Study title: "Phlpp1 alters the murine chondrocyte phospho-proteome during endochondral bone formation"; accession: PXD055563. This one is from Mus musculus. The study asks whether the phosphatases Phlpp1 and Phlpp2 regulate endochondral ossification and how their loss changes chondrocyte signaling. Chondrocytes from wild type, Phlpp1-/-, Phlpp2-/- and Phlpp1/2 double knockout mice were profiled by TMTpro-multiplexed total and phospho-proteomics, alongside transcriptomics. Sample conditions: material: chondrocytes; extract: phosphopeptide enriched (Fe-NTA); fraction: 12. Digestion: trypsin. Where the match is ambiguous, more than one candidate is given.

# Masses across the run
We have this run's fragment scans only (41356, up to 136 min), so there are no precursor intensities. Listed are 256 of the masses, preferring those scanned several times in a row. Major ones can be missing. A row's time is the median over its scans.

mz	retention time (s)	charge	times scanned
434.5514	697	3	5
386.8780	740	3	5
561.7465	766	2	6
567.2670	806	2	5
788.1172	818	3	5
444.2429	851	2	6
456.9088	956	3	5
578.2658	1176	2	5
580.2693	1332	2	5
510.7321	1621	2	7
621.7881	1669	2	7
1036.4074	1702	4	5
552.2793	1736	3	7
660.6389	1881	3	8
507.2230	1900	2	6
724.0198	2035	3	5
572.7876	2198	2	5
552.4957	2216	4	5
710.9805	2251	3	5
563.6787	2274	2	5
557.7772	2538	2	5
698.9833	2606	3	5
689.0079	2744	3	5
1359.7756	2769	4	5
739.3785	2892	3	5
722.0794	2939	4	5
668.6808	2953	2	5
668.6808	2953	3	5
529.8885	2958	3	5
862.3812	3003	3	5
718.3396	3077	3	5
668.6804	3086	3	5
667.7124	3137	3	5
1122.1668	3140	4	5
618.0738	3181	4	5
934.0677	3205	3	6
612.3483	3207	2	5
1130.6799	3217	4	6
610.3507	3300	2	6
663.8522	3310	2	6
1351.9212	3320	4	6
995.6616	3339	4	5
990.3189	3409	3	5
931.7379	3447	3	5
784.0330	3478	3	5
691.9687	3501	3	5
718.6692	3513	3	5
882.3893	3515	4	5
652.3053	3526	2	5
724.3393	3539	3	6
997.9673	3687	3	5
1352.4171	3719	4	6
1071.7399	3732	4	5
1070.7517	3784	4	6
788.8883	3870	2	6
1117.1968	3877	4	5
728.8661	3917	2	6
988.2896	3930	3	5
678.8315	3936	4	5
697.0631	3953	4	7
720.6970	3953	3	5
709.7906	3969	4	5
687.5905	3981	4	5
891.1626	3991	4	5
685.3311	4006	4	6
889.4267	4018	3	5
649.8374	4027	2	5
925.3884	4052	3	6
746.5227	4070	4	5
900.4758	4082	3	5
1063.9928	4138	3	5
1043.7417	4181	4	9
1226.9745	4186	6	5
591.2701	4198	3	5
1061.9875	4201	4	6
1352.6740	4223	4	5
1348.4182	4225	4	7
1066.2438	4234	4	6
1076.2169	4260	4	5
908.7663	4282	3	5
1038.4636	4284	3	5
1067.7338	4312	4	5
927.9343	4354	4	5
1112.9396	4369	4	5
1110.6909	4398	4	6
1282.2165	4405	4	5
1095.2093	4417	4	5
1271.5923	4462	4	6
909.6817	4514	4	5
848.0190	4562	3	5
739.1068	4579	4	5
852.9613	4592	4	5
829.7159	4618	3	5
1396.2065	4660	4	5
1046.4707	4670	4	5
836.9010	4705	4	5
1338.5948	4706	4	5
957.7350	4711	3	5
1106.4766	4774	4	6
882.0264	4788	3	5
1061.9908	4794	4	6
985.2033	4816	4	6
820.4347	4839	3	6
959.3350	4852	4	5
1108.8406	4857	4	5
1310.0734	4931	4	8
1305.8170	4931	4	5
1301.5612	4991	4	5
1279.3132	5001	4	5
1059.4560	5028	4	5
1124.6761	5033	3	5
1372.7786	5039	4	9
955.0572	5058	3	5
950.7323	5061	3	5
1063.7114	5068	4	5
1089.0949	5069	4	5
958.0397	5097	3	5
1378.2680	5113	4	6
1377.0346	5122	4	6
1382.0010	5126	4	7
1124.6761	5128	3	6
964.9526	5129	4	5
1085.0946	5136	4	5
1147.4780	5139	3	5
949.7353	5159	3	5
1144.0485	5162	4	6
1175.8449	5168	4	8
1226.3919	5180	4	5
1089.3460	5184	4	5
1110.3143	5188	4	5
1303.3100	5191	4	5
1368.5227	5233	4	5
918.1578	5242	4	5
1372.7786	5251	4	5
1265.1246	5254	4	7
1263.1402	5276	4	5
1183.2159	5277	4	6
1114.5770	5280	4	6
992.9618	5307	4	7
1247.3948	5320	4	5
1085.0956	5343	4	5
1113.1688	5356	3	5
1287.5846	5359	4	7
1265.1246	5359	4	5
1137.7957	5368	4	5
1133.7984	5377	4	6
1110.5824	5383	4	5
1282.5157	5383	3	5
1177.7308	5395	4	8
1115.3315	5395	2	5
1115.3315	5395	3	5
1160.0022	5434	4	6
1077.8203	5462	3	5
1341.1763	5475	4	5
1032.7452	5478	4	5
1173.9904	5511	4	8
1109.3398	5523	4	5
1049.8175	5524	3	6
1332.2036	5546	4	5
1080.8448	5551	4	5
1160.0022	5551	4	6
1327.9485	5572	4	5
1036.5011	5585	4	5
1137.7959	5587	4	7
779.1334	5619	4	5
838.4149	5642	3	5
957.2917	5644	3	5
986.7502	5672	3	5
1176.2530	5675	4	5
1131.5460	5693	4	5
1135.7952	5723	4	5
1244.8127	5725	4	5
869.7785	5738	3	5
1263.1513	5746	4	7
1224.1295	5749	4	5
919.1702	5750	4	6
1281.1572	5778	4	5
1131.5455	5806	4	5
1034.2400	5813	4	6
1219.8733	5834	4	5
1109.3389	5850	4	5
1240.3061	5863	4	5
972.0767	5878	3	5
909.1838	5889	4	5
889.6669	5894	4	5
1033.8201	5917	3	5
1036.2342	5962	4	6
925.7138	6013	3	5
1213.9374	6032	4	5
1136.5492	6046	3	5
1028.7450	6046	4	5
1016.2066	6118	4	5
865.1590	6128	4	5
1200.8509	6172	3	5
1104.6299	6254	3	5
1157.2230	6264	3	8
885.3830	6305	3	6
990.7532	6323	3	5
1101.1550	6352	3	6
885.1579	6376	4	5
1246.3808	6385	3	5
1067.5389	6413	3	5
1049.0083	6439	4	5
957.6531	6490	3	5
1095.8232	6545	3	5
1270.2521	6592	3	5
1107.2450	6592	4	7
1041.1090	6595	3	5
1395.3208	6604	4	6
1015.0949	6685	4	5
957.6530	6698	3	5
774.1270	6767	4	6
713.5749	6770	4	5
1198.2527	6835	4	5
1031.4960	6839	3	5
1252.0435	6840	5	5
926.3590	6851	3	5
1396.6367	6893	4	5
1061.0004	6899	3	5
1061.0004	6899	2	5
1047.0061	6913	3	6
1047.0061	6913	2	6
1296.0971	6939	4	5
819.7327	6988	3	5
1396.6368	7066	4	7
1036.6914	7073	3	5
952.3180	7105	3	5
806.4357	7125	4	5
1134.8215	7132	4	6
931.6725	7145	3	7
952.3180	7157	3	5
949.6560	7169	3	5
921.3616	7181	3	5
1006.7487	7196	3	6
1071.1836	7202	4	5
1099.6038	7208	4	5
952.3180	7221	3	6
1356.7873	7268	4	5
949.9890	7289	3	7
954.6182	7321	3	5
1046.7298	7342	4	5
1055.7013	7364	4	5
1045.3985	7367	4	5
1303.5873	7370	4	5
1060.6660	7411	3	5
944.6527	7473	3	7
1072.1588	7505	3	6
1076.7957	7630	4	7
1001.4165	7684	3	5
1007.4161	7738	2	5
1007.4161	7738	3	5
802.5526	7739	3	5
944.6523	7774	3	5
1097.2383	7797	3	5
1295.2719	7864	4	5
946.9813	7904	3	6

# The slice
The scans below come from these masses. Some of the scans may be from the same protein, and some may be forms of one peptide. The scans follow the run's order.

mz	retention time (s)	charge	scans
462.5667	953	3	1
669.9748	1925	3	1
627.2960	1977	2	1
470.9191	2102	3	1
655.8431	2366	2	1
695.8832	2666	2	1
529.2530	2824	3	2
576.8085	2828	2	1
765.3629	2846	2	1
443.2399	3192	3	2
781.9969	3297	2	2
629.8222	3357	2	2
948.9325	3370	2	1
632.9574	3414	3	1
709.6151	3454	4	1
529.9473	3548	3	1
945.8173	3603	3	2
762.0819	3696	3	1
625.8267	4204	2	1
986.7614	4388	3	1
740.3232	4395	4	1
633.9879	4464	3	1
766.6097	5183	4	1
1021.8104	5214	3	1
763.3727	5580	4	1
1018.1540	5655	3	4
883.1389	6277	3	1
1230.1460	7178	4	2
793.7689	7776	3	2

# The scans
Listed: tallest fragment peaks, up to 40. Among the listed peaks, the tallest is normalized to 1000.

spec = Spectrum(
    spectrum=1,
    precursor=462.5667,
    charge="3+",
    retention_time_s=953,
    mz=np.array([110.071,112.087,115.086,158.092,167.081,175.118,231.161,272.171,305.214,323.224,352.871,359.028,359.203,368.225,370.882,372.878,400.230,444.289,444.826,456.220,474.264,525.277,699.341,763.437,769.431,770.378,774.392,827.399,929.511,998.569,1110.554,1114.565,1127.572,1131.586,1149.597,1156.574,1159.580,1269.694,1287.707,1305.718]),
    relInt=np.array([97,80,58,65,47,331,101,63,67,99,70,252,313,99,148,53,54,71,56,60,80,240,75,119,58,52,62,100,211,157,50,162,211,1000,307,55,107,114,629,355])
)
Top hit: [TMTpro]-RQSSPS[Phospho]PSR
Probability: 95%
From: SH2 domain-containing adapter protein B (Shb, Q6PD21)
Labelled peaks: 112.087 is immonium R-NH3 | 158.092 is y1-NH3 | 175.118 is y1 | 231.161 is b1++ | 305.214 is whole tag | 359.203 is y3 | 525.277 is y5-H3PO4 | 699.341 is y7-H3PO4 | 763.437 is b4 | 827.399 is y8-H3PO4 | 929.511 is b6-H3PO4

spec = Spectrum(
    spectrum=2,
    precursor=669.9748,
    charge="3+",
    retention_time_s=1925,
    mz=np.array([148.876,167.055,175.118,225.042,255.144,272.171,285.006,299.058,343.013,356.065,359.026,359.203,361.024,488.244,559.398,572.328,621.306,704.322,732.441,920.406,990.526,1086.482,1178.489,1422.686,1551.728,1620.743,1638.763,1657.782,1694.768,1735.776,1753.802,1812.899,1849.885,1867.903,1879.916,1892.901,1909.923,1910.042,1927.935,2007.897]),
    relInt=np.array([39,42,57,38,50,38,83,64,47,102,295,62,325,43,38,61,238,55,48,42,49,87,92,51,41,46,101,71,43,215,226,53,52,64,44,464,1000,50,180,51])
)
Top hit: [TMTpro]-RRDEEFS[Phospho]SEESPR
Probability: 90%
Close rivals: [TMTpro]-RRDEEFSS[Phospho]EESPR (5%)
These differ only in where the modification sits.
From: Chromatin-remodeling ATPase INO80 (Ino80, Q6ZPV2)
Labelled peaks for the first candidate: 175.118 is y1 | 255.144 is y2-NH3 | 272.171 is y2 | 359.203 is y3 | 488.244 is y4 | 704.322 is y6 | 732.441 is b3 | 920.406 is y8-H3PO4 | 990.526 is b5 | 1178.489 is y10-H3PO4 | 1422.686 is b9-H3PO4 | 1551.728 is b10-H3PO4 | 1638.763 is b11-H3PO4 | 2007.897 is prec

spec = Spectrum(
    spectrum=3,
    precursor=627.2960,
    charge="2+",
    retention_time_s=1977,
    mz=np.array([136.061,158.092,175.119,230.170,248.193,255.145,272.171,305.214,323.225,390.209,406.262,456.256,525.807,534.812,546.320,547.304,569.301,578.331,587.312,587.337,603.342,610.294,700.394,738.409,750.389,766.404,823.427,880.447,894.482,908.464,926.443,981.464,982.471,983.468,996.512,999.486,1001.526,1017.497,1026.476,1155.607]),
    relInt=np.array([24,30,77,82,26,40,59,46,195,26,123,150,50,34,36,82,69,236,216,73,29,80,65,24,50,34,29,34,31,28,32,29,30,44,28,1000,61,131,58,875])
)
Top hit: [TMTpro]-TAS[Phospho]GYGGTR
Probability: 90%
From: Store-operated calcium entry-associated regulatory factor (Saraf, Q8R3Q0)
Labelled peaks: 158.092 is y1-NH3 | 175.119 is y1 | 305.214 is whole tag | 390.209 is y4 | 406.262 is b1 | 546.320 is b3-H3PO4 | 603.342 is b4-H3PO4 | 610.294 is y6 | 766.404 is b5-H3PO4 | 823.427 is b6-H3PO4 | 880.447 is b7-H3PO4

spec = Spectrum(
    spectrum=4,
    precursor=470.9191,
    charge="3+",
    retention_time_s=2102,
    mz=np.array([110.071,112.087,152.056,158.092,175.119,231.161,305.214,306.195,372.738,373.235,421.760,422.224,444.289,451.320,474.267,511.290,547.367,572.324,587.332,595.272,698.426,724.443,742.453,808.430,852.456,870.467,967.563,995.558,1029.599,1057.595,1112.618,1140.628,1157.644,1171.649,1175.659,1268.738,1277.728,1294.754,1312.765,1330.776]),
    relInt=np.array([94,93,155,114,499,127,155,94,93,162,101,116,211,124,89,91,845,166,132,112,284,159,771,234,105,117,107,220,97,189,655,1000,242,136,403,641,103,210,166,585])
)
Top hit: [TMTpro]-RPTT[Phospho]PAEVR
Probability: 65%
Close rivals: [TMTpro]-RPT[Phospho]TPAEVR (15%)
These differ only in where the modification sits.
From: SH2 domain-containing adapter protein B (Shb, Q6PD21)
Labelled peaks for the first candidate: 112.087 is immonium R-NH3 | 158.092 is y1-NH3 | 175.119 is y1 | 231.161 is b1++ | 305.214 is whole tag | 474.267 is y4 | 742.453 is b4-H3PO4 | 852.456 is y8-H3PO4

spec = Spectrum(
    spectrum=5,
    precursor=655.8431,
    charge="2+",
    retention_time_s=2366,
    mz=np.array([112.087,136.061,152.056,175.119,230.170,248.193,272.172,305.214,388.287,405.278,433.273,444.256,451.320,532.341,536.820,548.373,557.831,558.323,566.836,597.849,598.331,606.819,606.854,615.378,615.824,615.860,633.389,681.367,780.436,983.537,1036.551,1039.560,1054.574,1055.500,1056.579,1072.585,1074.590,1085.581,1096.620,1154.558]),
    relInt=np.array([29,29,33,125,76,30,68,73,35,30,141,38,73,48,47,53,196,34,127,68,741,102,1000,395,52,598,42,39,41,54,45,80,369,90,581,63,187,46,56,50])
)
Top hit: [TMTpro]-QVT[Phospho]PGPATR
Probability: 99%
From: ADP-ribosylation factor-like protein 6-interacting protein 6 (Arl6ip6, Q8BH07)
Labelled peaks: 112.087 is immonium R-NH3 | 175.119 is y1 | 305.214 is whole tag | 405.278 is a1 | 433.273 is b1 | 444.256 is y4 | 532.341 is b2 | 598.331 is y6 | 606.854 is prec-H3PO4++ | 615.378 is b3-H3PO4 | 681.367 is y7-H3PO4 | 780.436 is y8-H3PO4

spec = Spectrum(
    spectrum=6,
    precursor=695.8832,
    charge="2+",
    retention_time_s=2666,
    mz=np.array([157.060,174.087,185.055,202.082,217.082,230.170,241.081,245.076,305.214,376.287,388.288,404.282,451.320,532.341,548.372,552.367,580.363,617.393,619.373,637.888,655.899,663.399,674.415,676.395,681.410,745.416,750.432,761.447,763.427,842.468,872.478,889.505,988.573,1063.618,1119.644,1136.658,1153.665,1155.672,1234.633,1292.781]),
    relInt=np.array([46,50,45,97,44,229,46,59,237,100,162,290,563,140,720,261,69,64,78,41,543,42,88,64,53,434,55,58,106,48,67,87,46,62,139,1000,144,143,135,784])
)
Top hit: [TMTpro]-VQSGS[Phospho]PK[TMTpro]
Probability: 99%
From: Cytoplasmic dynein 2 intermediate chain 1 (Dync2i1, Q8C761)
Labelled peaks: 305.214 is whole tag | 376.287 is a1 | 404.282 is b1 | 451.320 is y1 | 532.341 is b2 | 548.372 is y2 | 617.393 is y3-H3PO4 | 619.373 is b3 | 674.415 is y4-H3PO4 | 676.395 is b4 | 745.416 is b5-H3PO4 | 761.447 is y5-H3PO4 | 842.468 is b6-H3PO4 | 889.505 is y6-H3PO4

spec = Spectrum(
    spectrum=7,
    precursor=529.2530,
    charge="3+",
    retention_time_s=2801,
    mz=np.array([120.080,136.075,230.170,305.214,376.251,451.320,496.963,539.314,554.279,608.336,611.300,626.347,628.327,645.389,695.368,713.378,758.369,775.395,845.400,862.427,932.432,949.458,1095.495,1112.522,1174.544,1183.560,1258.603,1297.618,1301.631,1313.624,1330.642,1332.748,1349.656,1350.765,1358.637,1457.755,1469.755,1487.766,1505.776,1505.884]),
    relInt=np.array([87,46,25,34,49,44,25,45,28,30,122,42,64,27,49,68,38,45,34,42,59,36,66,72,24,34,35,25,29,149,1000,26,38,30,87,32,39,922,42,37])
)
Top hit: [TMTpro]-AYSSFGGGRGS[Phospho]R
Probability: 90%
From: Eukaryotic translation initiation factor 4H (Eif4h, Q9WUK2)
Labelled peaks: 120.080 is immonium F | 136.075 is immonium Y | 305.214 is whole tag | 376.251 is b1 | 539.314 is b2 | 608.336 is b3-H2O | 626.347 is b3 | 628.327 is y7-H3PO4 | 695.368 is b4-H2O | 713.378 is b4 | 775.395 is y8-H3PO4 | 862.427 is y9-H3PO4 | 949.458 is y10-H3PO4 | 1112.522 is y11-H3PO4

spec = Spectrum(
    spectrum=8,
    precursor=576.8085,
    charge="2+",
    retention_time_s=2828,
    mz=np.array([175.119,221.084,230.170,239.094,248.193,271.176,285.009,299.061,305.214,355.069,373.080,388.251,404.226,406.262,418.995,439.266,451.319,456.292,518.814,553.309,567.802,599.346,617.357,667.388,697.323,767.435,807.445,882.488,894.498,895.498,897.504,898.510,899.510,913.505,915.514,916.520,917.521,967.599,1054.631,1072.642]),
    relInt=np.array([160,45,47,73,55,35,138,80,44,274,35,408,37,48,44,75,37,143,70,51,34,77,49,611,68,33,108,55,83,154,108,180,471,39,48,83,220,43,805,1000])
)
Top hit: [TMTpro]-T[Phospho]PNPALR
Probability: 99%
From: Chondroitin sulfate proteoglycan 4 (Cspg4, Q8VHY0)
Labelled peaks: 175.119 is y1 | 271.176 is y2-NH3 | 305.214 is whole tag | 439.266 is y4-NH3 | 456.292 is y4 | 553.309 is y5-NH3 | 567.802 is prec-H2O++ | 599.346 is b3-H3PO4 | 667.388 is y6 | 697.323 is b3 | 767.435 is b5-H3PO4

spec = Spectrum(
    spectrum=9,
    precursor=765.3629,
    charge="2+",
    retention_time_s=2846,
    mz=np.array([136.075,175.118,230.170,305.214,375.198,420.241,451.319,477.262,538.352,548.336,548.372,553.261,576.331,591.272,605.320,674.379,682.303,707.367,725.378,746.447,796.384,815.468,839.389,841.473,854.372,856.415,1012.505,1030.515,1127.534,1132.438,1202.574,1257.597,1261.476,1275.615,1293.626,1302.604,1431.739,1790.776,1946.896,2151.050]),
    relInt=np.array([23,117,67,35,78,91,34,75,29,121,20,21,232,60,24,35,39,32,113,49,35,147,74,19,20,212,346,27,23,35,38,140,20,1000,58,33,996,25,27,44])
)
Top hit: [TMTpro]-DGVPVS[Phospho]SEAER
Probability: 98%
From: Endoplasmic reticulum-Golgi intermediate compartment protein 3 (Ergic3, Q9CQE7)
Labelled peaks: 175.118 is y1 | 305.214 is whole tag | 375.198 is y3 | 420.241 is b1 | 477.262 is b2 | 548.336 is a3 | 576.331 is b3 | 591.272 is y5 | 841.473 is b6-H3PO4 | 856.415 is y8-H3PO4 | 1012.505 is y10-H3PO4

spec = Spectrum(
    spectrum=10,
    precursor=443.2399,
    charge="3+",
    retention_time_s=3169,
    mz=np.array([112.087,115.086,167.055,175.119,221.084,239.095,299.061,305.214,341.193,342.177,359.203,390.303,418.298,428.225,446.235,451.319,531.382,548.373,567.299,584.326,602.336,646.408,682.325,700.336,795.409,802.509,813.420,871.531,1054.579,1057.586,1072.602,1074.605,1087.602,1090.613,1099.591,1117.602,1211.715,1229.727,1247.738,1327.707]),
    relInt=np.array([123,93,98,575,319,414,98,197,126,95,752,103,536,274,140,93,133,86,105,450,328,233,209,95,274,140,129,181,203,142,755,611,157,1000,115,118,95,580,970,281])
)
Top hit: [TMTpro]-LLDRS[Phospho]PSR
Probability: 99%
From: Cyclin-dependent kinase-like 5 (Cdkl5, Q3UTQ8)
Labelled peaks: 112.087 is immonium R-NH3 | 175.119 is y1 | 305.214 is whole tag | 341.193 is y3-H2O | 342.177 is y3-NH3 | 359.203 is y3 | 390.303 is a1 | 418.298 is b1 | 428.225 is y4-H3PO4 | 531.382 is b2 | 584.326 is y5-H3PO4 | 646.408 is b3 | 802.509 is b4 | 871.531 is b5-H3PO4 | 1327.707 is prec

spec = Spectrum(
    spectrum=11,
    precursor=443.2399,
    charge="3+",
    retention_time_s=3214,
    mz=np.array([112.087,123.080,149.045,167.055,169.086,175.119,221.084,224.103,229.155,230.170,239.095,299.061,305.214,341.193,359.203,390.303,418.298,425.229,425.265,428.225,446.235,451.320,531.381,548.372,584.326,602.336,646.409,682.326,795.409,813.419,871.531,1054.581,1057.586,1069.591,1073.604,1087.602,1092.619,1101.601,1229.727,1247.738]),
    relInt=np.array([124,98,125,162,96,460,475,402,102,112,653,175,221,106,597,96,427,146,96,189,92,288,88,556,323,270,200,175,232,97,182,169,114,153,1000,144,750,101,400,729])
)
Same precursor as scan 10. The peaks in common include that scan's b1, b2, b3, y1 and y3.
Top hit: [TMTpro]-LLDRS[Phospho]PSR
Probability: 98%
From: Cyclin-dependent kinase-like 5 (Cdkl5, Q3UTQ8)
Labelled peaks: 112.087 is immonium R-NH3 | 175.119 is y1 | 305.214 is whole tag | 341.193 is y3-H2O | 359.203 is y3 | 390.303 is a1 | 418.298 is b1 | 428.225 is y4-H3PO4 | 531.381 is b2 | 584.326 is y5-H3PO4 | 646.409 is b3 | 871.531 is b5-H3PO4

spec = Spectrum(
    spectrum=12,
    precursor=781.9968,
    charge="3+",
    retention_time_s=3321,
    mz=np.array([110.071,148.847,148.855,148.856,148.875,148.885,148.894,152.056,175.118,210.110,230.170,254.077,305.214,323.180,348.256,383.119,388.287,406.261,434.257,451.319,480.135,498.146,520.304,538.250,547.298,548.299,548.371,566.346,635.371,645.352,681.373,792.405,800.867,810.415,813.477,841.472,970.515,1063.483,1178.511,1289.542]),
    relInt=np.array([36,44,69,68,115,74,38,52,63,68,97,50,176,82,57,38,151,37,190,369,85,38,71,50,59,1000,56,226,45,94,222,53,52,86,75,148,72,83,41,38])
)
Top hit: [TMTpro]-ENPPVEDS[Phospho]S[Phospho]DEDDK[TMTpro]
Probability: 99%
From: Dolichyl-diphosphooligosaccharide--protein glycosyltransferase subunit STT3B (Stt3b, Q3TDQ1)
Labelled peaks: 305.214 is whole tag | 406.261 is a1 | 434.257 is b1 | 451.319 is y1 | 520.304 is a2 | 538.250 is internal-PPVED | 548.299 is b2 | 566.346 is y2 | 645.352 is b3 | 681.373 is y3 | 792.405 is y4-H2O | 810.415 is y4 | 813.477 is a5 | 841.472 is b5 | 970.515 is b6

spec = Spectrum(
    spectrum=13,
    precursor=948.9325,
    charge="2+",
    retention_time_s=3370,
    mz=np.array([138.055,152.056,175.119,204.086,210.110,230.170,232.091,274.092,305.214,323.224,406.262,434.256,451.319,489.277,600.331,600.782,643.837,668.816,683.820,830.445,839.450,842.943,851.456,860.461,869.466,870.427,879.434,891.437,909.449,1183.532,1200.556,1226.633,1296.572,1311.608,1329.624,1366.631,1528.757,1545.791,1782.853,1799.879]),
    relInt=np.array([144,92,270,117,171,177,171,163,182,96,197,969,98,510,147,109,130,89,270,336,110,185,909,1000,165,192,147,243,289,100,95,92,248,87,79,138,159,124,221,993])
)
Top hit: [TMTpro]-EPS[Phospho]PVRY[Phospho]DNLSR
Probability: 90%
From: Palmitoyltransferase ZDHHC5 (Zdhhc5, Q8VDZ4) (or a close relative)
Labelled peaks: 175.119 is y1 | 305.214 is whole tag | 406.262 is a1 | 434.256 is b1 | 489.277 is y4 | 600.331 is b3-H3PO4

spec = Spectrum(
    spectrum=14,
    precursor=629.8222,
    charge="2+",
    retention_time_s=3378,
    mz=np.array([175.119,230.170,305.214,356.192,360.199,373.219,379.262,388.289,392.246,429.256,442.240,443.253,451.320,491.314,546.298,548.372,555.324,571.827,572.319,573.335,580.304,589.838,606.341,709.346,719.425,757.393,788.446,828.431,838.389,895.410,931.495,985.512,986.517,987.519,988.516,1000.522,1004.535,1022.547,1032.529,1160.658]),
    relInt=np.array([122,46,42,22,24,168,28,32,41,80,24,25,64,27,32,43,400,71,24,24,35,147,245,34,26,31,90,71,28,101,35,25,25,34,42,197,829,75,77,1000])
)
Top hit: [TMTpro]-SVDIS[Phospho]PTR
Probability: 99%
From: FERM domain-containing protein 4A (Frmd4a, Q8BIE6)
Labelled peaks: 175.119 is y1 | 305.214 is whole tag | 356.192 is y3-NH3 | 373.219 is y3 | 392.246 is b1 | 442.240 is y4-H3PO4 | 491.314 is b2 | 555.324 is y5-H3PO4 | 606.341 is b3 | 719.425 is b4 | 788.446 is b5-H3PO4

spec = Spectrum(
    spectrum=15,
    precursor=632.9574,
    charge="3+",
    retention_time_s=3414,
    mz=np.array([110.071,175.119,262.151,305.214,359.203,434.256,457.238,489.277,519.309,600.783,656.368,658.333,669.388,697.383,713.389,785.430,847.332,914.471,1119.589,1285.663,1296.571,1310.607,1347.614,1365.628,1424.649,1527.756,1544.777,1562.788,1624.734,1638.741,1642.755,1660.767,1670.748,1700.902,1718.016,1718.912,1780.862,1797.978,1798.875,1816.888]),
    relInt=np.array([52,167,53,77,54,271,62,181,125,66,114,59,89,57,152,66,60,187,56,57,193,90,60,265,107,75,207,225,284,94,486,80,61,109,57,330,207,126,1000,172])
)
Same neutral mass as scan 13, at another charge. Recurring here: scan 13's b1, y1 and y4.
Top hit: [TMTpro]-EPS[Phospho]PVRY[Phospho]DNLSR
Probability: 99%
From: Palmitoyltransferase ZDHHC5 (Zdhhc5, Q8VDZ4) (or a close relative)
Labelled peaks: 175.119 is y1 | 262.151 is y2 | 305.214 is whole tag | 434.256 is b1 | 489.277 is y4 | 697.383 is b4-H3PO4 | 847.332 is y6 | 1310.607 is b8-H3PO4 | 1365.628 is y11-H3PO4 | 1424.649 is b9-H3PO4

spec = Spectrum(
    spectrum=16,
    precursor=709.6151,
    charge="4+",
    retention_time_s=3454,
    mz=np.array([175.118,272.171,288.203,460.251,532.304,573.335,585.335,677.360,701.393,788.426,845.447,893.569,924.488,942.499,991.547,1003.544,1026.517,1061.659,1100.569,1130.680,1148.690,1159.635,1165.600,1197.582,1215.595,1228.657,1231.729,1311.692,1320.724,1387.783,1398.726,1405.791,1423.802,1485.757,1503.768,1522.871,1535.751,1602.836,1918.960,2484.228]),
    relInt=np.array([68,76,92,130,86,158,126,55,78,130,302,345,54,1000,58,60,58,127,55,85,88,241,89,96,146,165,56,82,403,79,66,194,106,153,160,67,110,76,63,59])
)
Top hit: [TMTpro]-SK[TMTpro]S[Phospho]PASTSSVN[Deamidated]GTPGSQLSTPR
Probability: 90%
From: Isoform 2 of Serine/threonine-protein kinase DCLK1 (Dclk1, Q9JLM8-2) (or a close relative)
Labelled peaks: 175.118 is y1 | 272.171 is y2 | 460.251 is y4 | 573.335 is y5 | 701.393 is y6 | 788.426 is y7 | 845.447 is y8 | 893.569 is b3-H3PO4 | 924.488 is y9-H2O | 942.499 is y9 | 991.547 is b3 | 1026.517 is y10-NH3 | 1061.659 is b5-H3PO4 | 1100.569 is y11 | 1148.690 is b6-H3PO4 | 1159.635 is b5 | 1197.582 is y12-H2O | 1215.595 is y12 | 1228.657 is b6-H2O | 1423.802 is b9-H3PO4 | 1503.768 is b9-H2O | 1522.871 is b10-H3PO4 | 1602.836 is b10-H2O

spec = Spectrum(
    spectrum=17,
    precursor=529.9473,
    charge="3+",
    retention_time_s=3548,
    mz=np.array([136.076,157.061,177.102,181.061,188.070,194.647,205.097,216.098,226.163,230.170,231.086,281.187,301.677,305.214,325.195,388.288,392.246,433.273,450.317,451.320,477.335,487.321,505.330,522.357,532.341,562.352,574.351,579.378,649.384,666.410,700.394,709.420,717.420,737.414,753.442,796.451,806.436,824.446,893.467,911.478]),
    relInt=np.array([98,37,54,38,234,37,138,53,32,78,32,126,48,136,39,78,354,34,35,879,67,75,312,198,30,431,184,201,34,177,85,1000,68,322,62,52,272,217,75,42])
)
Top hit: [TMTpro]-SIS[Phospho]YSSQK[TMTpro]
Probability: 99%
From: Palmitoyltransferase ZDHHC5 (Zdhhc5, Q8VDZ4)
Labelled peaks: 136.076 is immonium Y | 216.098 is internal-SQ | 226.163 is y1++ | 305.214 is whole tag | 325.195 is y3-NH3++ | 392.246 is b1 | 451.320 is y1 | 477.335 is a2 | 487.321 is b2-H2O | 505.330 is b2 | 562.352 is y2-NH3 | 574.351 is b3-H3PO4 | 579.378 is y2 | 649.384 is y3-NH3 | 666.410 is y3 | 737.414 is b4-H3PO4 | 753.442 is y4 | 824.446 is b5-H3PO4 | 911.478 is b6-H3PO4

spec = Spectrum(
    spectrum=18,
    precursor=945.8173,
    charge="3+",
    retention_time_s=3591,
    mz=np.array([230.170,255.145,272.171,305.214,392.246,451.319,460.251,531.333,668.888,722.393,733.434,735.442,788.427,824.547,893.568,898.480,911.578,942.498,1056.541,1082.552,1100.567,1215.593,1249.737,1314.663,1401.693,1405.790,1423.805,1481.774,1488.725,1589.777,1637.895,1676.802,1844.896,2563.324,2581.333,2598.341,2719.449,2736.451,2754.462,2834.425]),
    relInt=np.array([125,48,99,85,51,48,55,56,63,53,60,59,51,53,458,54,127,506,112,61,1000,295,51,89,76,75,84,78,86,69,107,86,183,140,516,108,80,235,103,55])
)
The same neutral mass as scan 16, in a different charge state, but 2 min later. A modification may sit on another residue here, which would move the fragments between the two sites. The peaks in common include that scan's y2, y4, y7, y9, y11 and y12.
Top hit: [TMTpro]-SK[TMTpro]SPASTSS[Phospho]VN[Deamidated]GTPGSQLSTPR
Probability: 90%
From: Isoform 2 of Serine/threonine-protein kinase DCLK1 (Dclk1, Q9JLM8-2) (or a close relative)
Labelled peaks: 255.145 is y2-NH3 | 272.171 is y2 | 305.214 is whole tag | 392.246 is b1 | 460.251 is y4 | 531.333 is b5-H2O++ | 668.888 is b8-H2O++ | 788.427 is y7 | 824.547 is b2 | 893.568 is b3-H2O | 898.480 is b13-H3PO4++ | 911.578 is b3 | 942.498 is y9 | 1082.552 is y11-H2O | 1100.567 is y11 | 1215.593 is y12 | 1249.737 is b7-H2O | 1314.663 is y13 | 1423.805 is b9-H3PO4 | 1637.895 is b11-H3PO4 | 2563.324 is b21-H3PO4

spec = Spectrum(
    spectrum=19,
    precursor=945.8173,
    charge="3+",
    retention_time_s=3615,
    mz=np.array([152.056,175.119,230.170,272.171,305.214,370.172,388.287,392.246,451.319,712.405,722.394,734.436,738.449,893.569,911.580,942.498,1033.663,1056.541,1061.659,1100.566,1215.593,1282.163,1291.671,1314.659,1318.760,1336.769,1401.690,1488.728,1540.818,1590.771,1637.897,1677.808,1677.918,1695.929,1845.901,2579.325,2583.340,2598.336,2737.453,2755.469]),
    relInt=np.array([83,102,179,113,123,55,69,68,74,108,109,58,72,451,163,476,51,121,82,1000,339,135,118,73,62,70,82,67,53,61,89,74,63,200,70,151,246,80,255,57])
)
Same precursor as scan 18 and at about the same time. A modification may sit on another residue here, which would move the fragments between the two sites. Shared peaks include scan 18's b1, b3, y2, y9, y11, y12 and y13.
Top hit: [TMTpro]-SK[TMTpro]SPAS[Phospho]TSSVN[Deamidated]GTPGSQLSTPR
Probability: 90%
From: Isoform 2 of Serine/threonine-protein kinase DCLK1 (Dclk1, Q9JLM8-2) (or a close relative)
Labelled peaks: 175.119 is y1 | 272.171 is y2 | 305.214 is whole tag | 370.172 is internal-PGSQ | 392.246 is b1 | 712.405 is b9-H3PO4++ | 893.569 is b3-H2O | 911.580 is b3 | 942.498 is y9 | 1061.659 is b5-H2O | 1100.566 is y11 | 1215.593 is y12 | 1314.659 is y13 | 1336.769 is b8-H3PO4 | 1401.690 is y14 | 1488.728 is y15 | 1637.897 is b11-H3PO4

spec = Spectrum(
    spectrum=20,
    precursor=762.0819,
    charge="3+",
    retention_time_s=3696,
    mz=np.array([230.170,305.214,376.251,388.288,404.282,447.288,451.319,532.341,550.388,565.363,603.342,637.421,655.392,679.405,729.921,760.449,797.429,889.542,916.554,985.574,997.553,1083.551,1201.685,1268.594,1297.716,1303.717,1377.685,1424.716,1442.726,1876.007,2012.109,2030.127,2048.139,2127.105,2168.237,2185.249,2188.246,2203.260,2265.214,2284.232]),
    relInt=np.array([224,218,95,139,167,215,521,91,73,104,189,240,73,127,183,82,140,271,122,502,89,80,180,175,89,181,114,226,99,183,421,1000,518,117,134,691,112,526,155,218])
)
Top hit: [TMTpro]-VQVERS[Phospho]PGGTPLNNK[TMTpro]
Probability: 99%
From: Proline-rich protein 11 (Prr11, Q8BHE0)
Labelled peaks: 305.214 is whole tag | 404.282 is b1 | 451.319 is y1 | 532.341 is b2 | 565.363 is y2 | 679.405 is y3 | 760.449 is b4 | 889.542 is y5 | 916.554 is b5 | 985.574 is b6-H3PO4 | 1083.551 is b6 | 1201.685 is y9 | 1297.716 is b10-H3PO4 | 1377.685 is b10-H2O | 2284.232 is prec

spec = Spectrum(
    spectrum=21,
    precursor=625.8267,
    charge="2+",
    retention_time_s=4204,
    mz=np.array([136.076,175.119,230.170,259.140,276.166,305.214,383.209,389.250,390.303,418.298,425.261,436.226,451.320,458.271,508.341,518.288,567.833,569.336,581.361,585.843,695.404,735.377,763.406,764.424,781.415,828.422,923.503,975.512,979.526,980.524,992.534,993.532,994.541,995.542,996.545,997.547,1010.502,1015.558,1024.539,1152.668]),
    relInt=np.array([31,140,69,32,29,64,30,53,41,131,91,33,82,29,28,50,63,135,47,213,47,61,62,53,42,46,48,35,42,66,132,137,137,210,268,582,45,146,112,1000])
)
Top hit: [TMTpro]-LYNS[Phospho]LTR
Probability: 90%
From: Cysteine--tRNA ligase, cytoplasmic (Cars1, Q9ER72)
Labelled peaks: 136.076 is immonium Y | 175.119 is y1 | 259.140 is y2-NH3 | 276.166 is y2 | 305.214 is whole tag | 389.250 is y3 | 390.303 is a1 | 418.298 is b1 | 458.271 is y4-H3PO4 | 581.361 is b2 | 695.404 is b3 | 735.377 is y6-H3PO4 | 764.424 is b4-H3PO4

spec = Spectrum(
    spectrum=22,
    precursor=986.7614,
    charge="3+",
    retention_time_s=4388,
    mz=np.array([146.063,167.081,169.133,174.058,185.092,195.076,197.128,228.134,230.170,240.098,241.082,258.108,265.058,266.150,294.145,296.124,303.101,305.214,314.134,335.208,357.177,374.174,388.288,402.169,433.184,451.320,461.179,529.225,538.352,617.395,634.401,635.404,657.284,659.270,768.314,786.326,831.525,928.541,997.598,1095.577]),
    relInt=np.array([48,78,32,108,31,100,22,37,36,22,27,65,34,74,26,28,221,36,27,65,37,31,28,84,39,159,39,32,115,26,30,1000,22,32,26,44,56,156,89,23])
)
Top hit: [Acetyl]-MEVQESGC[Carbamidomethyl]DPSESGAQEPS[Phospho]PVPSK[TMTpro]
Probability: 90%
From: Replication factor C subunit 2 (Rfc2, Q9WUK4)
Labelled peaks: 146.063 is a1 | 167.081 is internal-PS-H2O | 169.133 is internal-PV-CO | 174.058 is b1 | 185.092 is internal-PS | 197.128 is internal-PV | 228.134 is internal-VQ | 240.098 is internal-QE-H2O | 258.108 is internal-QE | 265.058 is internal-PS[Phospho] | 296.124 is internal-PSE-H2O | 303.101 is b2 | 305.214 is whole tag | 314.134 is internal-PSE | 357.177 is internal-EVQ | 374.174 is a3 | 402.169 is b3 | 451.320 is y1 | 461.179 is internal-PS[Phospho]PV | 529.225 is internal-PSESGA | 538.352 is y2 | 617.395 is y3-H2O | 635.404 is y3 | 659.270 is b5 | 831.525 is y5 | 997.598 is y7-H3PO4 | 1095.577 is y7

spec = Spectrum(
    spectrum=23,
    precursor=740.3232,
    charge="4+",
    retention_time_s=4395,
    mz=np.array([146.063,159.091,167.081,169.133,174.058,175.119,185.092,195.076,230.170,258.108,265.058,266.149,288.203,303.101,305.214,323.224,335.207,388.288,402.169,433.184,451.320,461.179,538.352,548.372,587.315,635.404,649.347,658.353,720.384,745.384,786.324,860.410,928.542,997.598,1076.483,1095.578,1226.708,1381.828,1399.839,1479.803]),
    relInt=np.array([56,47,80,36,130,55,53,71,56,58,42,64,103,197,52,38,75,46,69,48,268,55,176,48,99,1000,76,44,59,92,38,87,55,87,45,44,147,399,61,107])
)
The same neutral mass as scan 22, in a different charge state and at about the same time. Recurring here: scan 22's b1, b2, b3, y1, y2, y3 and y7.
Top hit: [Acetyl]-MEVQESGC[Carbamidomethyl]DPSESGAQEPS[Phospho]PVPSK[TMTpro]
Probability: 85%
From: Replication factor C subunit 2 (Rfc2, Q9WUK4)
Labelled peaks: 146.063 is a1 | 167.081 is internal-PS-H2O | 174.058 is b1 | 185.092 is internal-PS | 258.108 is internal-QE | 265.058 is internal-PS[Phospho] | 303.101 is b2 | 305.214 is whole tag | 402.169 is b3 | 451.320 is y1 | 461.179 is internal-PS[Phospho]PV | 538.352 is y2 | 635.404 is y3 | 997.598 is y7-H3PO4 | 1095.578 is y7

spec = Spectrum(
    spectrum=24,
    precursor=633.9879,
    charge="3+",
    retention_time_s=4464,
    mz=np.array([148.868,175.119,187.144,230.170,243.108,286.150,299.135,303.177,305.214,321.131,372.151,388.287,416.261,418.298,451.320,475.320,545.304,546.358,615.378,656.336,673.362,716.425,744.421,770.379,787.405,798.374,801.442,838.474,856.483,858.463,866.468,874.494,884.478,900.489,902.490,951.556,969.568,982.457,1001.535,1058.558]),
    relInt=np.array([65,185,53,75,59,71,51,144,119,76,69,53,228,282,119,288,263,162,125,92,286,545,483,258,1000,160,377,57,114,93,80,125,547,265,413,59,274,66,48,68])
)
Top hit: [TMTpro]-LGAS[Phospho]EGTINQEIQR
Probability: 99%
From: Bridge-like lipid transfer protein family member 1 (Bltp1, A2AAE1)
Labelled peaks: 175.119 is y1 | 243.108 is internal-NQ | 286.150 is y2-NH3 | 303.177 is y2 | 305.214 is whole tag | 372.151 is internal-NQE | 416.261 is y3 | 418.298 is b1 | 475.320 is b2 | 545.304 is y4 | 546.358 is b3 | 615.378 is b4-H3PO4 | 656.336 is y5-NH3 | 673.362 is y5 | 744.421 is b5-H3PO4 | 770.379 is y6-NH3 | 787.405 is y6 | 801.442 is b6-H3PO4 | 900.489 is y7 | 902.490 is b7-H3PO4 | 982.457 is b7-H2O | 1001.535 is y8 | 1058.558 is y9

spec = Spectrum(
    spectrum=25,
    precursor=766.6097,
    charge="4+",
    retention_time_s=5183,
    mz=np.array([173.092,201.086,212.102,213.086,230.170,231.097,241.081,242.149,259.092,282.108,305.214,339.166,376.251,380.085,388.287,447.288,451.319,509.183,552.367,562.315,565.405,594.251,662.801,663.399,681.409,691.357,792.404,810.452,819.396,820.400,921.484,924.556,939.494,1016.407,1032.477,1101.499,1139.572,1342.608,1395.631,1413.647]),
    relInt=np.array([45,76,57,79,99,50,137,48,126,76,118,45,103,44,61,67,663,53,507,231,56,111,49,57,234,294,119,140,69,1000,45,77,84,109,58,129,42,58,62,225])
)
Top hit: [TMTpro]-AADEEPDS[Phospho]PSGALQTAAEEEETK[TMTpro]
Probability: 90%
Close rivals: [TMTpro]-AADEEPDSPS[Phospho]GALQTAAEEEETK[TMTpro] (10%)
These differ only in where the modification sits.
From: Probable ATP-dependent RNA helicase DDX47 (Ddx47, Q9CWX9)
Labelled peaks for the first candidate: 173.092 is internal-TA | 201.086 is internal-AE | 213.086 is internal-PD | 231.097 is internal-ET | 241.081 is internal-EE-H2O | 242.149 is internal-LQ | 259.092 is internal-EE | 305.214 is whole tag | 376.251 is b1 | 380.085 is internal-PDS[Phospho] | 447.288 is b2 | 451.319 is y1 | 552.367 is y2 | 562.315 is b3 | 663.399 is y3-H2O | 681.409 is y3 | 691.357 is b4 | 792.404 is a5 | 810.452 is y4 | 820.400 is b5 | 921.484 is y5-H2O | 939.494 is y5 | 1032.477 is b7 | 1101.499 is b8-H3PO4 | 1139.572 is y7 | 1342.608 is b11-H3PO4 | 1413.647 is b12-H3PO4

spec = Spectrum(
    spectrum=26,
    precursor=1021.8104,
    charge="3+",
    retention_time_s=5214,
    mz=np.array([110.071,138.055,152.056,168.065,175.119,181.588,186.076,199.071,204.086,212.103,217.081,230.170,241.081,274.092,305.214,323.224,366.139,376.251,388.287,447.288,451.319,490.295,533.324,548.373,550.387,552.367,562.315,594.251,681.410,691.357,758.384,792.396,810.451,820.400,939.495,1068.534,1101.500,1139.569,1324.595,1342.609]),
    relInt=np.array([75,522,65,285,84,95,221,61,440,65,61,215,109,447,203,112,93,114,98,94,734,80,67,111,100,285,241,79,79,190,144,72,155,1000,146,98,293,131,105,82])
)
Same neutral mass as scan 25, at another charge. The peaks in common include that scan's b4, b5, y1, y2, y3, y4, y5 and y7.
Top hit: [TMTpro]-AADEEPDS[Phospho]PSGALQTAAEEEETK[TMTpro]
Probability: 95%
From: Probable ATP-dependent RNA helicase DDX47 (Ddx47, Q9CWX9)
Labelled peaks: 305.214 is whole tag | 376.251 is b1 | 447.288 is b2 | 451.319 is y1 | 552.367 is y2 | 562.315 is b3 | 681.410 is y3 | 691.357 is b4 | 810.451 is y4 | 820.400 is b5 | 939.495 is y5 | 1068.534 is y6 | 1101.500 is b8-H3PO4 | 1139.569 is y7 | 1342.609 is b11-H3PO4

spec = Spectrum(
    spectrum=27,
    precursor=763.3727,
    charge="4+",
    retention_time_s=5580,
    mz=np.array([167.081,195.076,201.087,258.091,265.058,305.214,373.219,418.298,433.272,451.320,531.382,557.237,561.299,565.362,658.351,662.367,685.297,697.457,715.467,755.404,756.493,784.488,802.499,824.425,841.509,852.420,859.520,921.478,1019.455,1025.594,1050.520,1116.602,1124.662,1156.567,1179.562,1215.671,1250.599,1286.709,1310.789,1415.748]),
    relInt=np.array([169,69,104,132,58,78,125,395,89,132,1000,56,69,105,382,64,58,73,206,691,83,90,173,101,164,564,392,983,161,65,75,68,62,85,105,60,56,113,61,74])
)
Top hit: [TMTpro]-LLPSSGPC[Carbamidomethyl]VAEVSTAEEPS[Phospho]PPSTPTR
Probability: 99%
From: Zinc finger ZZ-type and EF-hand domain-containing protein 1 (Zzef1, Q5SSH7)
Labelled peaks: 201.087 is internal-AE | 258.091 is internal-PC[Carbamidomethyl] | 265.058 is internal-PS[Phospho] | 305.214 is whole tag | 373.219 is y3 | 418.298 is b1 | 531.382 is b2 | 557.237 is internal-PC[Carbamidomethyl]VAE | 561.299 is y5 | 658.351 is y6 | 697.457 is b4-H2O | 715.467 is b4 | 755.404 is y7 | 784.488 is b5-H2O | 802.499 is b5 | 824.425 is y8-H3PO4 | 841.509 is b6-H2O | 859.520 is b6 | 921.478 is y9-H3PO4 | 1019.455 is y9 | 1050.520 is y10-H3PO4 | 1116.602 is b8 | 1179.562 is y11-H3PO4 | 1215.671 is b9 | 1250.599 is y12-H3PO4 | 1286.709 is b10 | 1415.748 is b11

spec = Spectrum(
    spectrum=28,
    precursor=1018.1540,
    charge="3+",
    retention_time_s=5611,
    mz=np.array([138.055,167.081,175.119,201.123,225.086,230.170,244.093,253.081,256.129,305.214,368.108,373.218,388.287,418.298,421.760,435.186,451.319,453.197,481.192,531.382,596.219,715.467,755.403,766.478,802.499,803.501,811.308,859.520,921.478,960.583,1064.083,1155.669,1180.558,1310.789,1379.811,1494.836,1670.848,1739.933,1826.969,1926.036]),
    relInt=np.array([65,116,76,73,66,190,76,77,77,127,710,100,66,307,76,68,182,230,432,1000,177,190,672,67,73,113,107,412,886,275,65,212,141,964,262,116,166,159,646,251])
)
Top hit: [TMTpro]-LLPSSGPC[Carbamidomethyl]VAEVSTAEEPS[Phospho]PPSTPTR isolated at M+2
Probability: 80%
From: Zinc finger ZZ-type and EF-hand domain-containing protein 1 (Zzef1, Q5SSH7), if the peptide is right
Labelled peaks: 175.119 is y1 | 305.214 is whole tag | 373.218 is y3 | 418.298 is b1 | 531.382 is b2 | 715.467 is b4 | 755.403 is y7 | 802.499 is b5 | 803.501 is b5 M+1 | 859.520 is b6 | 921.478 is y9-H3PO4

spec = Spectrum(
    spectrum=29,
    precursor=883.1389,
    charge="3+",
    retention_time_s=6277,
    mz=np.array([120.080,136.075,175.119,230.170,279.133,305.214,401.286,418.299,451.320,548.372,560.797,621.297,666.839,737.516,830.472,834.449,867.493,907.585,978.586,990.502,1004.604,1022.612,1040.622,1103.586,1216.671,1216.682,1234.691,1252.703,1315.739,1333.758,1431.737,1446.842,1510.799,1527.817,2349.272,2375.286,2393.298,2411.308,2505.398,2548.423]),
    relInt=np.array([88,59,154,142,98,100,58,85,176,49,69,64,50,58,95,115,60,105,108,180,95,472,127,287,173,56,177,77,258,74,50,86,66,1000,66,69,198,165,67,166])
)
Top hit: [TMTpro]-K[TMTpro]TS[Phospho]DPDVILC[Carbamidomethyl]NSVELIR
Probability: 60%
Close rivals: [TMTpro]-K[TMTpro]T[Phospho]SDPDVILC[Carbamidomethyl]NSVELIR (35%)
These differ only in where the modification sits.
From: Probable RNA polymerase II nuclear localization protein SLC7A6OS (Slc7a6os, Q7TPE5)
Labelled peaks for the first candidate: 175.119 is y1 | 305.214 is whole tag | 401.286 is y3 | 560.797 is b4++ | 666.839 is b6++ | 737.516 is b1 | 830.472 is y7 | 907.585 is b3-H3PO4 | 990.502 is y8 | 1022.612 is b4-H3PO4 | 1103.586 is y9 | 1216.671 is y10 | 1234.691 is b6-H3PO4 | 1315.739 is y11 | 1333.758 is b7-H3PO4 | 1431.737 is b7 | 1446.842 is b8-H3PO4 | 1510.799 is y13-NH3 | 1527.817 is y13

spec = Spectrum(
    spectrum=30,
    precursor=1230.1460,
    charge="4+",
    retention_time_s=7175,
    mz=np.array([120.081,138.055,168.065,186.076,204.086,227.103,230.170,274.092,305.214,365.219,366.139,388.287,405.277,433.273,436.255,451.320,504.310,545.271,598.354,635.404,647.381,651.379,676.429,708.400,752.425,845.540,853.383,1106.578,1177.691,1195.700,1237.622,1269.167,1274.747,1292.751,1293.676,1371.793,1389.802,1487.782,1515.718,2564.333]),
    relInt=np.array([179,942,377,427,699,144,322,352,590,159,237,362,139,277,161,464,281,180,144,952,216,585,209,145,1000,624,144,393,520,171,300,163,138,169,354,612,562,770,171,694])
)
Top hit: [TMTpro]-QAFTPSSTMMEVFLQEK[TMTpro]PPAVATSTAAPPPPSS[Phospho]PLPSK[TMTpro]
Probability: 75%
Close rivals: [TMTpro]-QAFTPSSTMMEVFLQEK[TMTpro]PPAVATSTAAPPPPS[Phospho]SPLPSK[TMTpro] (15%)
These differ only in where the modification sits.
From: Ubiquitin-associated protein 2-like (Ubap2l, Q80X50)
Labelled peaks for the first candidate: 120.081 is immonium F | 305.214 is whole tag | 365.219 is internal-PPAV | 405.277 is a1 | 433.273 is b1 | 436.255 is internal-PPAVA | 451.320 is y1 | 504.310 is b2 | 598.354 is y9-H3PO4++ | 635.404 is y3 | 651.379 is b3 | 752.425 is b4 | 845.540 is y5 | 1106.578 is b8-H2O | 1195.700 is y9-H3PO4 | 1237.622 is b9-H2O | 1292.751 is y10-H3PO4 | 1293.676 is y9 | 1389.802 is y11-H3PO4 | 1487.782 is y11 | 1515.718 is b11 | 2564.333 is b17

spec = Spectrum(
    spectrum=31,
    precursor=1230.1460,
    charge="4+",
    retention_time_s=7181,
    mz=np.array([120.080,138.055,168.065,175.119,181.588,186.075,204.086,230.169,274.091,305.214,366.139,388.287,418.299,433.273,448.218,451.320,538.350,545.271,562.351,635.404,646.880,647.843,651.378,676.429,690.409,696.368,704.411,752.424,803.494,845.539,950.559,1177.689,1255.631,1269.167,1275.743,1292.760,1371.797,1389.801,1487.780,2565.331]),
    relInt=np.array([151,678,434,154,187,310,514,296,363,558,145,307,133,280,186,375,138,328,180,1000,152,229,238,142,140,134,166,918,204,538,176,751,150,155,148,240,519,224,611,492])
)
Top hit: [TMTpro]-QAFTPSSTMMEVFLQEK[TMTpro]PPAVATSTAAPPPPSS[Phospho]PLPSK[TMTpro]
Probability: 80%
Close rivals: [TMTpro]-QAFTPSSTMMEVFLQEK[TMTpro]PPAVATSTAAPPPPS[Phospho]SPLPSK[TMTpro] (10%)
These differ only in where the modification sits.
From: Ubiquitin-associated protein 2-like (Ubap2l, Q80X50)
Labelled peaks for the first candidate: 120.080 is immonium F | 305.214 is whole tag | 433.273 is b1 | 451.320 is y1 | 538.350 is y2 | 635.404 is y3 | 646.880 is y10-H3PO4++ | 651.378 is b3 | 690.409 is internal-QEK[TMTpro] | 752.424 is b4 | 803.494 is internal-LQEK[TMTpro] | 845.539 is y5 | 1255.631 is b9 | 1292.760 is y10-H3PO4 | 1389.801 is y11-H3PO4 | 1487.780 is y11

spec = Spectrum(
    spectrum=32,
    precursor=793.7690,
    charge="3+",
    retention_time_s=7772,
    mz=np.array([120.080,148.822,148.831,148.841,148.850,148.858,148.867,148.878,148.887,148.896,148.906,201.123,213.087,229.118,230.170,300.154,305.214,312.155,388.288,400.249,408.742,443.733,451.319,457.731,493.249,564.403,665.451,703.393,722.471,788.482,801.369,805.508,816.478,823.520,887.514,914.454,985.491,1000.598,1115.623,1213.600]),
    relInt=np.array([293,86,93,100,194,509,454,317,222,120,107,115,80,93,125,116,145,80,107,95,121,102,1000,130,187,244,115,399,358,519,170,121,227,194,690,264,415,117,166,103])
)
Top hit: [TMTpro]-SLS[Phospho]EIAIDLTETGTLK[TMTpro]
Probability: 80%
Close rivals: [TMTpro]-S[Phospho]LSEIAIDLTETGTLK[TMTpro] (20%)
These differ only in where the modification sits.
From: FERM domain-containing protein 4A (Frmd4a, Q8BIE6)
Labelled peaks for the first candidate: 201.123 is internal-ID-CO | 229.118 is internal-ID | 300.154 is internal-AID | 305.214 is whole tag | 451.319 is y1 | 564.403 is y2 | 665.451 is y3 | 703.393 is b4-H3PO4 | 722.471 is y4 | 801.369 is b4 | 805.508 is y5-H2O | 816.478 is b5-H3PO4 | 823.520 is y5 | 887.514 is b6-H3PO4 | 914.454 is b5 | 985.491 is b6 | 1000.598 is b7-H3PO4 | 1115.623 is b8-H3PO4 | 1213.600 is b8

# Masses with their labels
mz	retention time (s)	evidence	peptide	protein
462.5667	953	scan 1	[TMTpro]-RQSSPS[Phospho]PSR	Shb
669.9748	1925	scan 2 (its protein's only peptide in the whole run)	[TMTpro]-RRDEEFS[Phospho]SEESPR (site uncertain)	Ino80 (rests on one peptide)
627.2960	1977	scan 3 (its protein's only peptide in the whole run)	[TMTpro]-TAS[Phospho]GYGGTR	Saraf (rests on one peptide)
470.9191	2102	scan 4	[TMTpro]-RPTT[Phospho]PAEVR (site uncertain)	Shb
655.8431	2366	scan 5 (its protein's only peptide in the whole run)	[TMTpro]-QVT[Phospho]PGPATR	Arl6ip6 (rests on one peptide)
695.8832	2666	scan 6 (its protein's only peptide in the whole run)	[TMTpro]-VQSGS[Phospho]PK[TMTpro]	Dync2i1 (rests on one peptide)
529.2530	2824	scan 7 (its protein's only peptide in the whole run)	[TMTpro]-AYSSFGGGRGS[Phospho]R	Eif4h (rests on one peptide)
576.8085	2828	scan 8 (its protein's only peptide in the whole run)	[TMTpro]-T[Phospho]PNPALR	Cspg4 (rests on one peptide)
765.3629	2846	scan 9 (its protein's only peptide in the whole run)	[TMTpro]-DGVPVS[Phospho]SEAER	Ergic3 (rests on one peptide)
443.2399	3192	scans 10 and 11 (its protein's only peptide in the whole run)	[TMTpro]-LLDRS[Phospho]PSR	Cdkl5 (rests on one peptide)
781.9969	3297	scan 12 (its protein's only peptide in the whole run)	[TMTpro]-ENPPVEDS[Phospho]S[Phospho]DEDDK[TMTpro]	Stt3b (rests on one peptide)
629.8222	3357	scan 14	[TMTpro]-SVDIS[Phospho]PTR	Frmd4a
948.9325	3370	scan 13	[TMTpro]-EPS[Phospho]PVRY[Phospho]DNLSR	Zdhhc5 (or a close relative)
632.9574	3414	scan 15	[TMTpro]-EPS[Phospho]PVRY[Phospho]DNLSR	Zdhhc5 (or a close relative)
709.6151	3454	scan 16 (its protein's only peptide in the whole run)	[TMTpro]-SK[TMTpro]S[Phospho]PASTSSVN[Deamidated]GTPGSQLSTPR	Dclk1 (or a close relative) (rests on one peptide)
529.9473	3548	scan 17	[TMTpro]-SIS[Phospho]YSSQK[TMTpro]	Zdhhc5
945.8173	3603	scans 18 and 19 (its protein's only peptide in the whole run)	[TMTpro]-SK[TMTpro]SPAS[Phospho]TSSVN[Deamidated]GTPGSQLSTPR	Dclk1 (or a close relative) (rests on one peptide)
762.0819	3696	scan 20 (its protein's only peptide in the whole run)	[TMTpro]-VQVERS[Phospho]PGGTPLNNK[TMTpro]	Prr11 (rests on one peptide)
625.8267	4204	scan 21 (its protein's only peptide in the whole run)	[TMTpro]-LYNS[Phospho]LTR	Cars1 (rests on one peptide)
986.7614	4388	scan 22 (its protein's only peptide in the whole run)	[Acetyl]-MEVQESGC[Carbamidomethyl]DPSESGAQEPS[Phospho]PVPSK[TMTpro]	Rfc2 (rests on one peptide)
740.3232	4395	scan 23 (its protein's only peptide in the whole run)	[Acetyl]-MEVQESGC[Carbamidomethyl]DPSESGAQEPS[Phospho]PVPSK[TMTpro]	Rfc2 (rests on one peptide)
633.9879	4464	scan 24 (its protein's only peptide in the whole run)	[TMTpro]-LGAS[Phospho]EGTINQEIQR	Bltp1 (rests on one peptide)
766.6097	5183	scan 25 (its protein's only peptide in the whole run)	[TMTpro]-AADEEPDS[Phospho]PSGALQTAAEEEETK[TMTpro] (site uncertain)	Ddx47 (rests on one peptide)
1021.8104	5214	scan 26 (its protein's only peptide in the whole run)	[TMTpro]-AADEEPDS[Phospho]PSGALQTAAEEEETK[TMTpro]	Ddx47 (rests on one peptide)
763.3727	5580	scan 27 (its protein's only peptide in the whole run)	[TMTpro]-LLPSSGPC[Carbamidomethyl]VAEVSTAEEPS[Phospho]PPSTPTR	Zzef1 (rests on one peptide)
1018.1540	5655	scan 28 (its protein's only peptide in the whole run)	[TMTpro]-LLPSSGPC[Carbamidomethyl]VAEVSTAEEPS[Phospho]PPSTPTR isolated at M+2 (uncertain)	Zzef1, if the peptide is right (rests on one peptide)
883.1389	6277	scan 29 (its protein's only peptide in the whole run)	[TMTpro]-K[TMTpro]TS[Phospho]DPDVILC[Carbamidomethyl]NSVELIR (site uncertain)	Slc7a6os (rests on one peptide)
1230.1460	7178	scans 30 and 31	[TMTpro]-QAFTPSSTMMEVFLQEK[TMTpro]PPAVATSTAAPPPPSS[Phospho]PLPSK[TMTpro] (site uncertain)	Ubap2l
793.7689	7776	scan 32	[TMTpro]-SLS[Phospho]EIAIDLTETGTLK[TMTpro] (site uncertain)	Frmd4a

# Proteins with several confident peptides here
- Scans 1 and 4: 2 peptides of SH2 domain-containing adapter protein B (Shb, Q6PD21). These scans cover residues 168-176 and 354-362 of its 503 residues.
- Scans 13, 15 and 17: 2 peptides of Palmitoyltransferase ZDHHC5 (Zdhhc5, Q8VDZ4). These scans cover residues 527-538 and 634-641 of its 715 residues. 1 of the peptides could also come from a close relative.
- Scans 14 and 32: 2 peptides of FERM domain-containing protein 4A (Frmd4a, Q8BIE6). These scans cover residues 318-333 and 675-682 of its 1020 residues.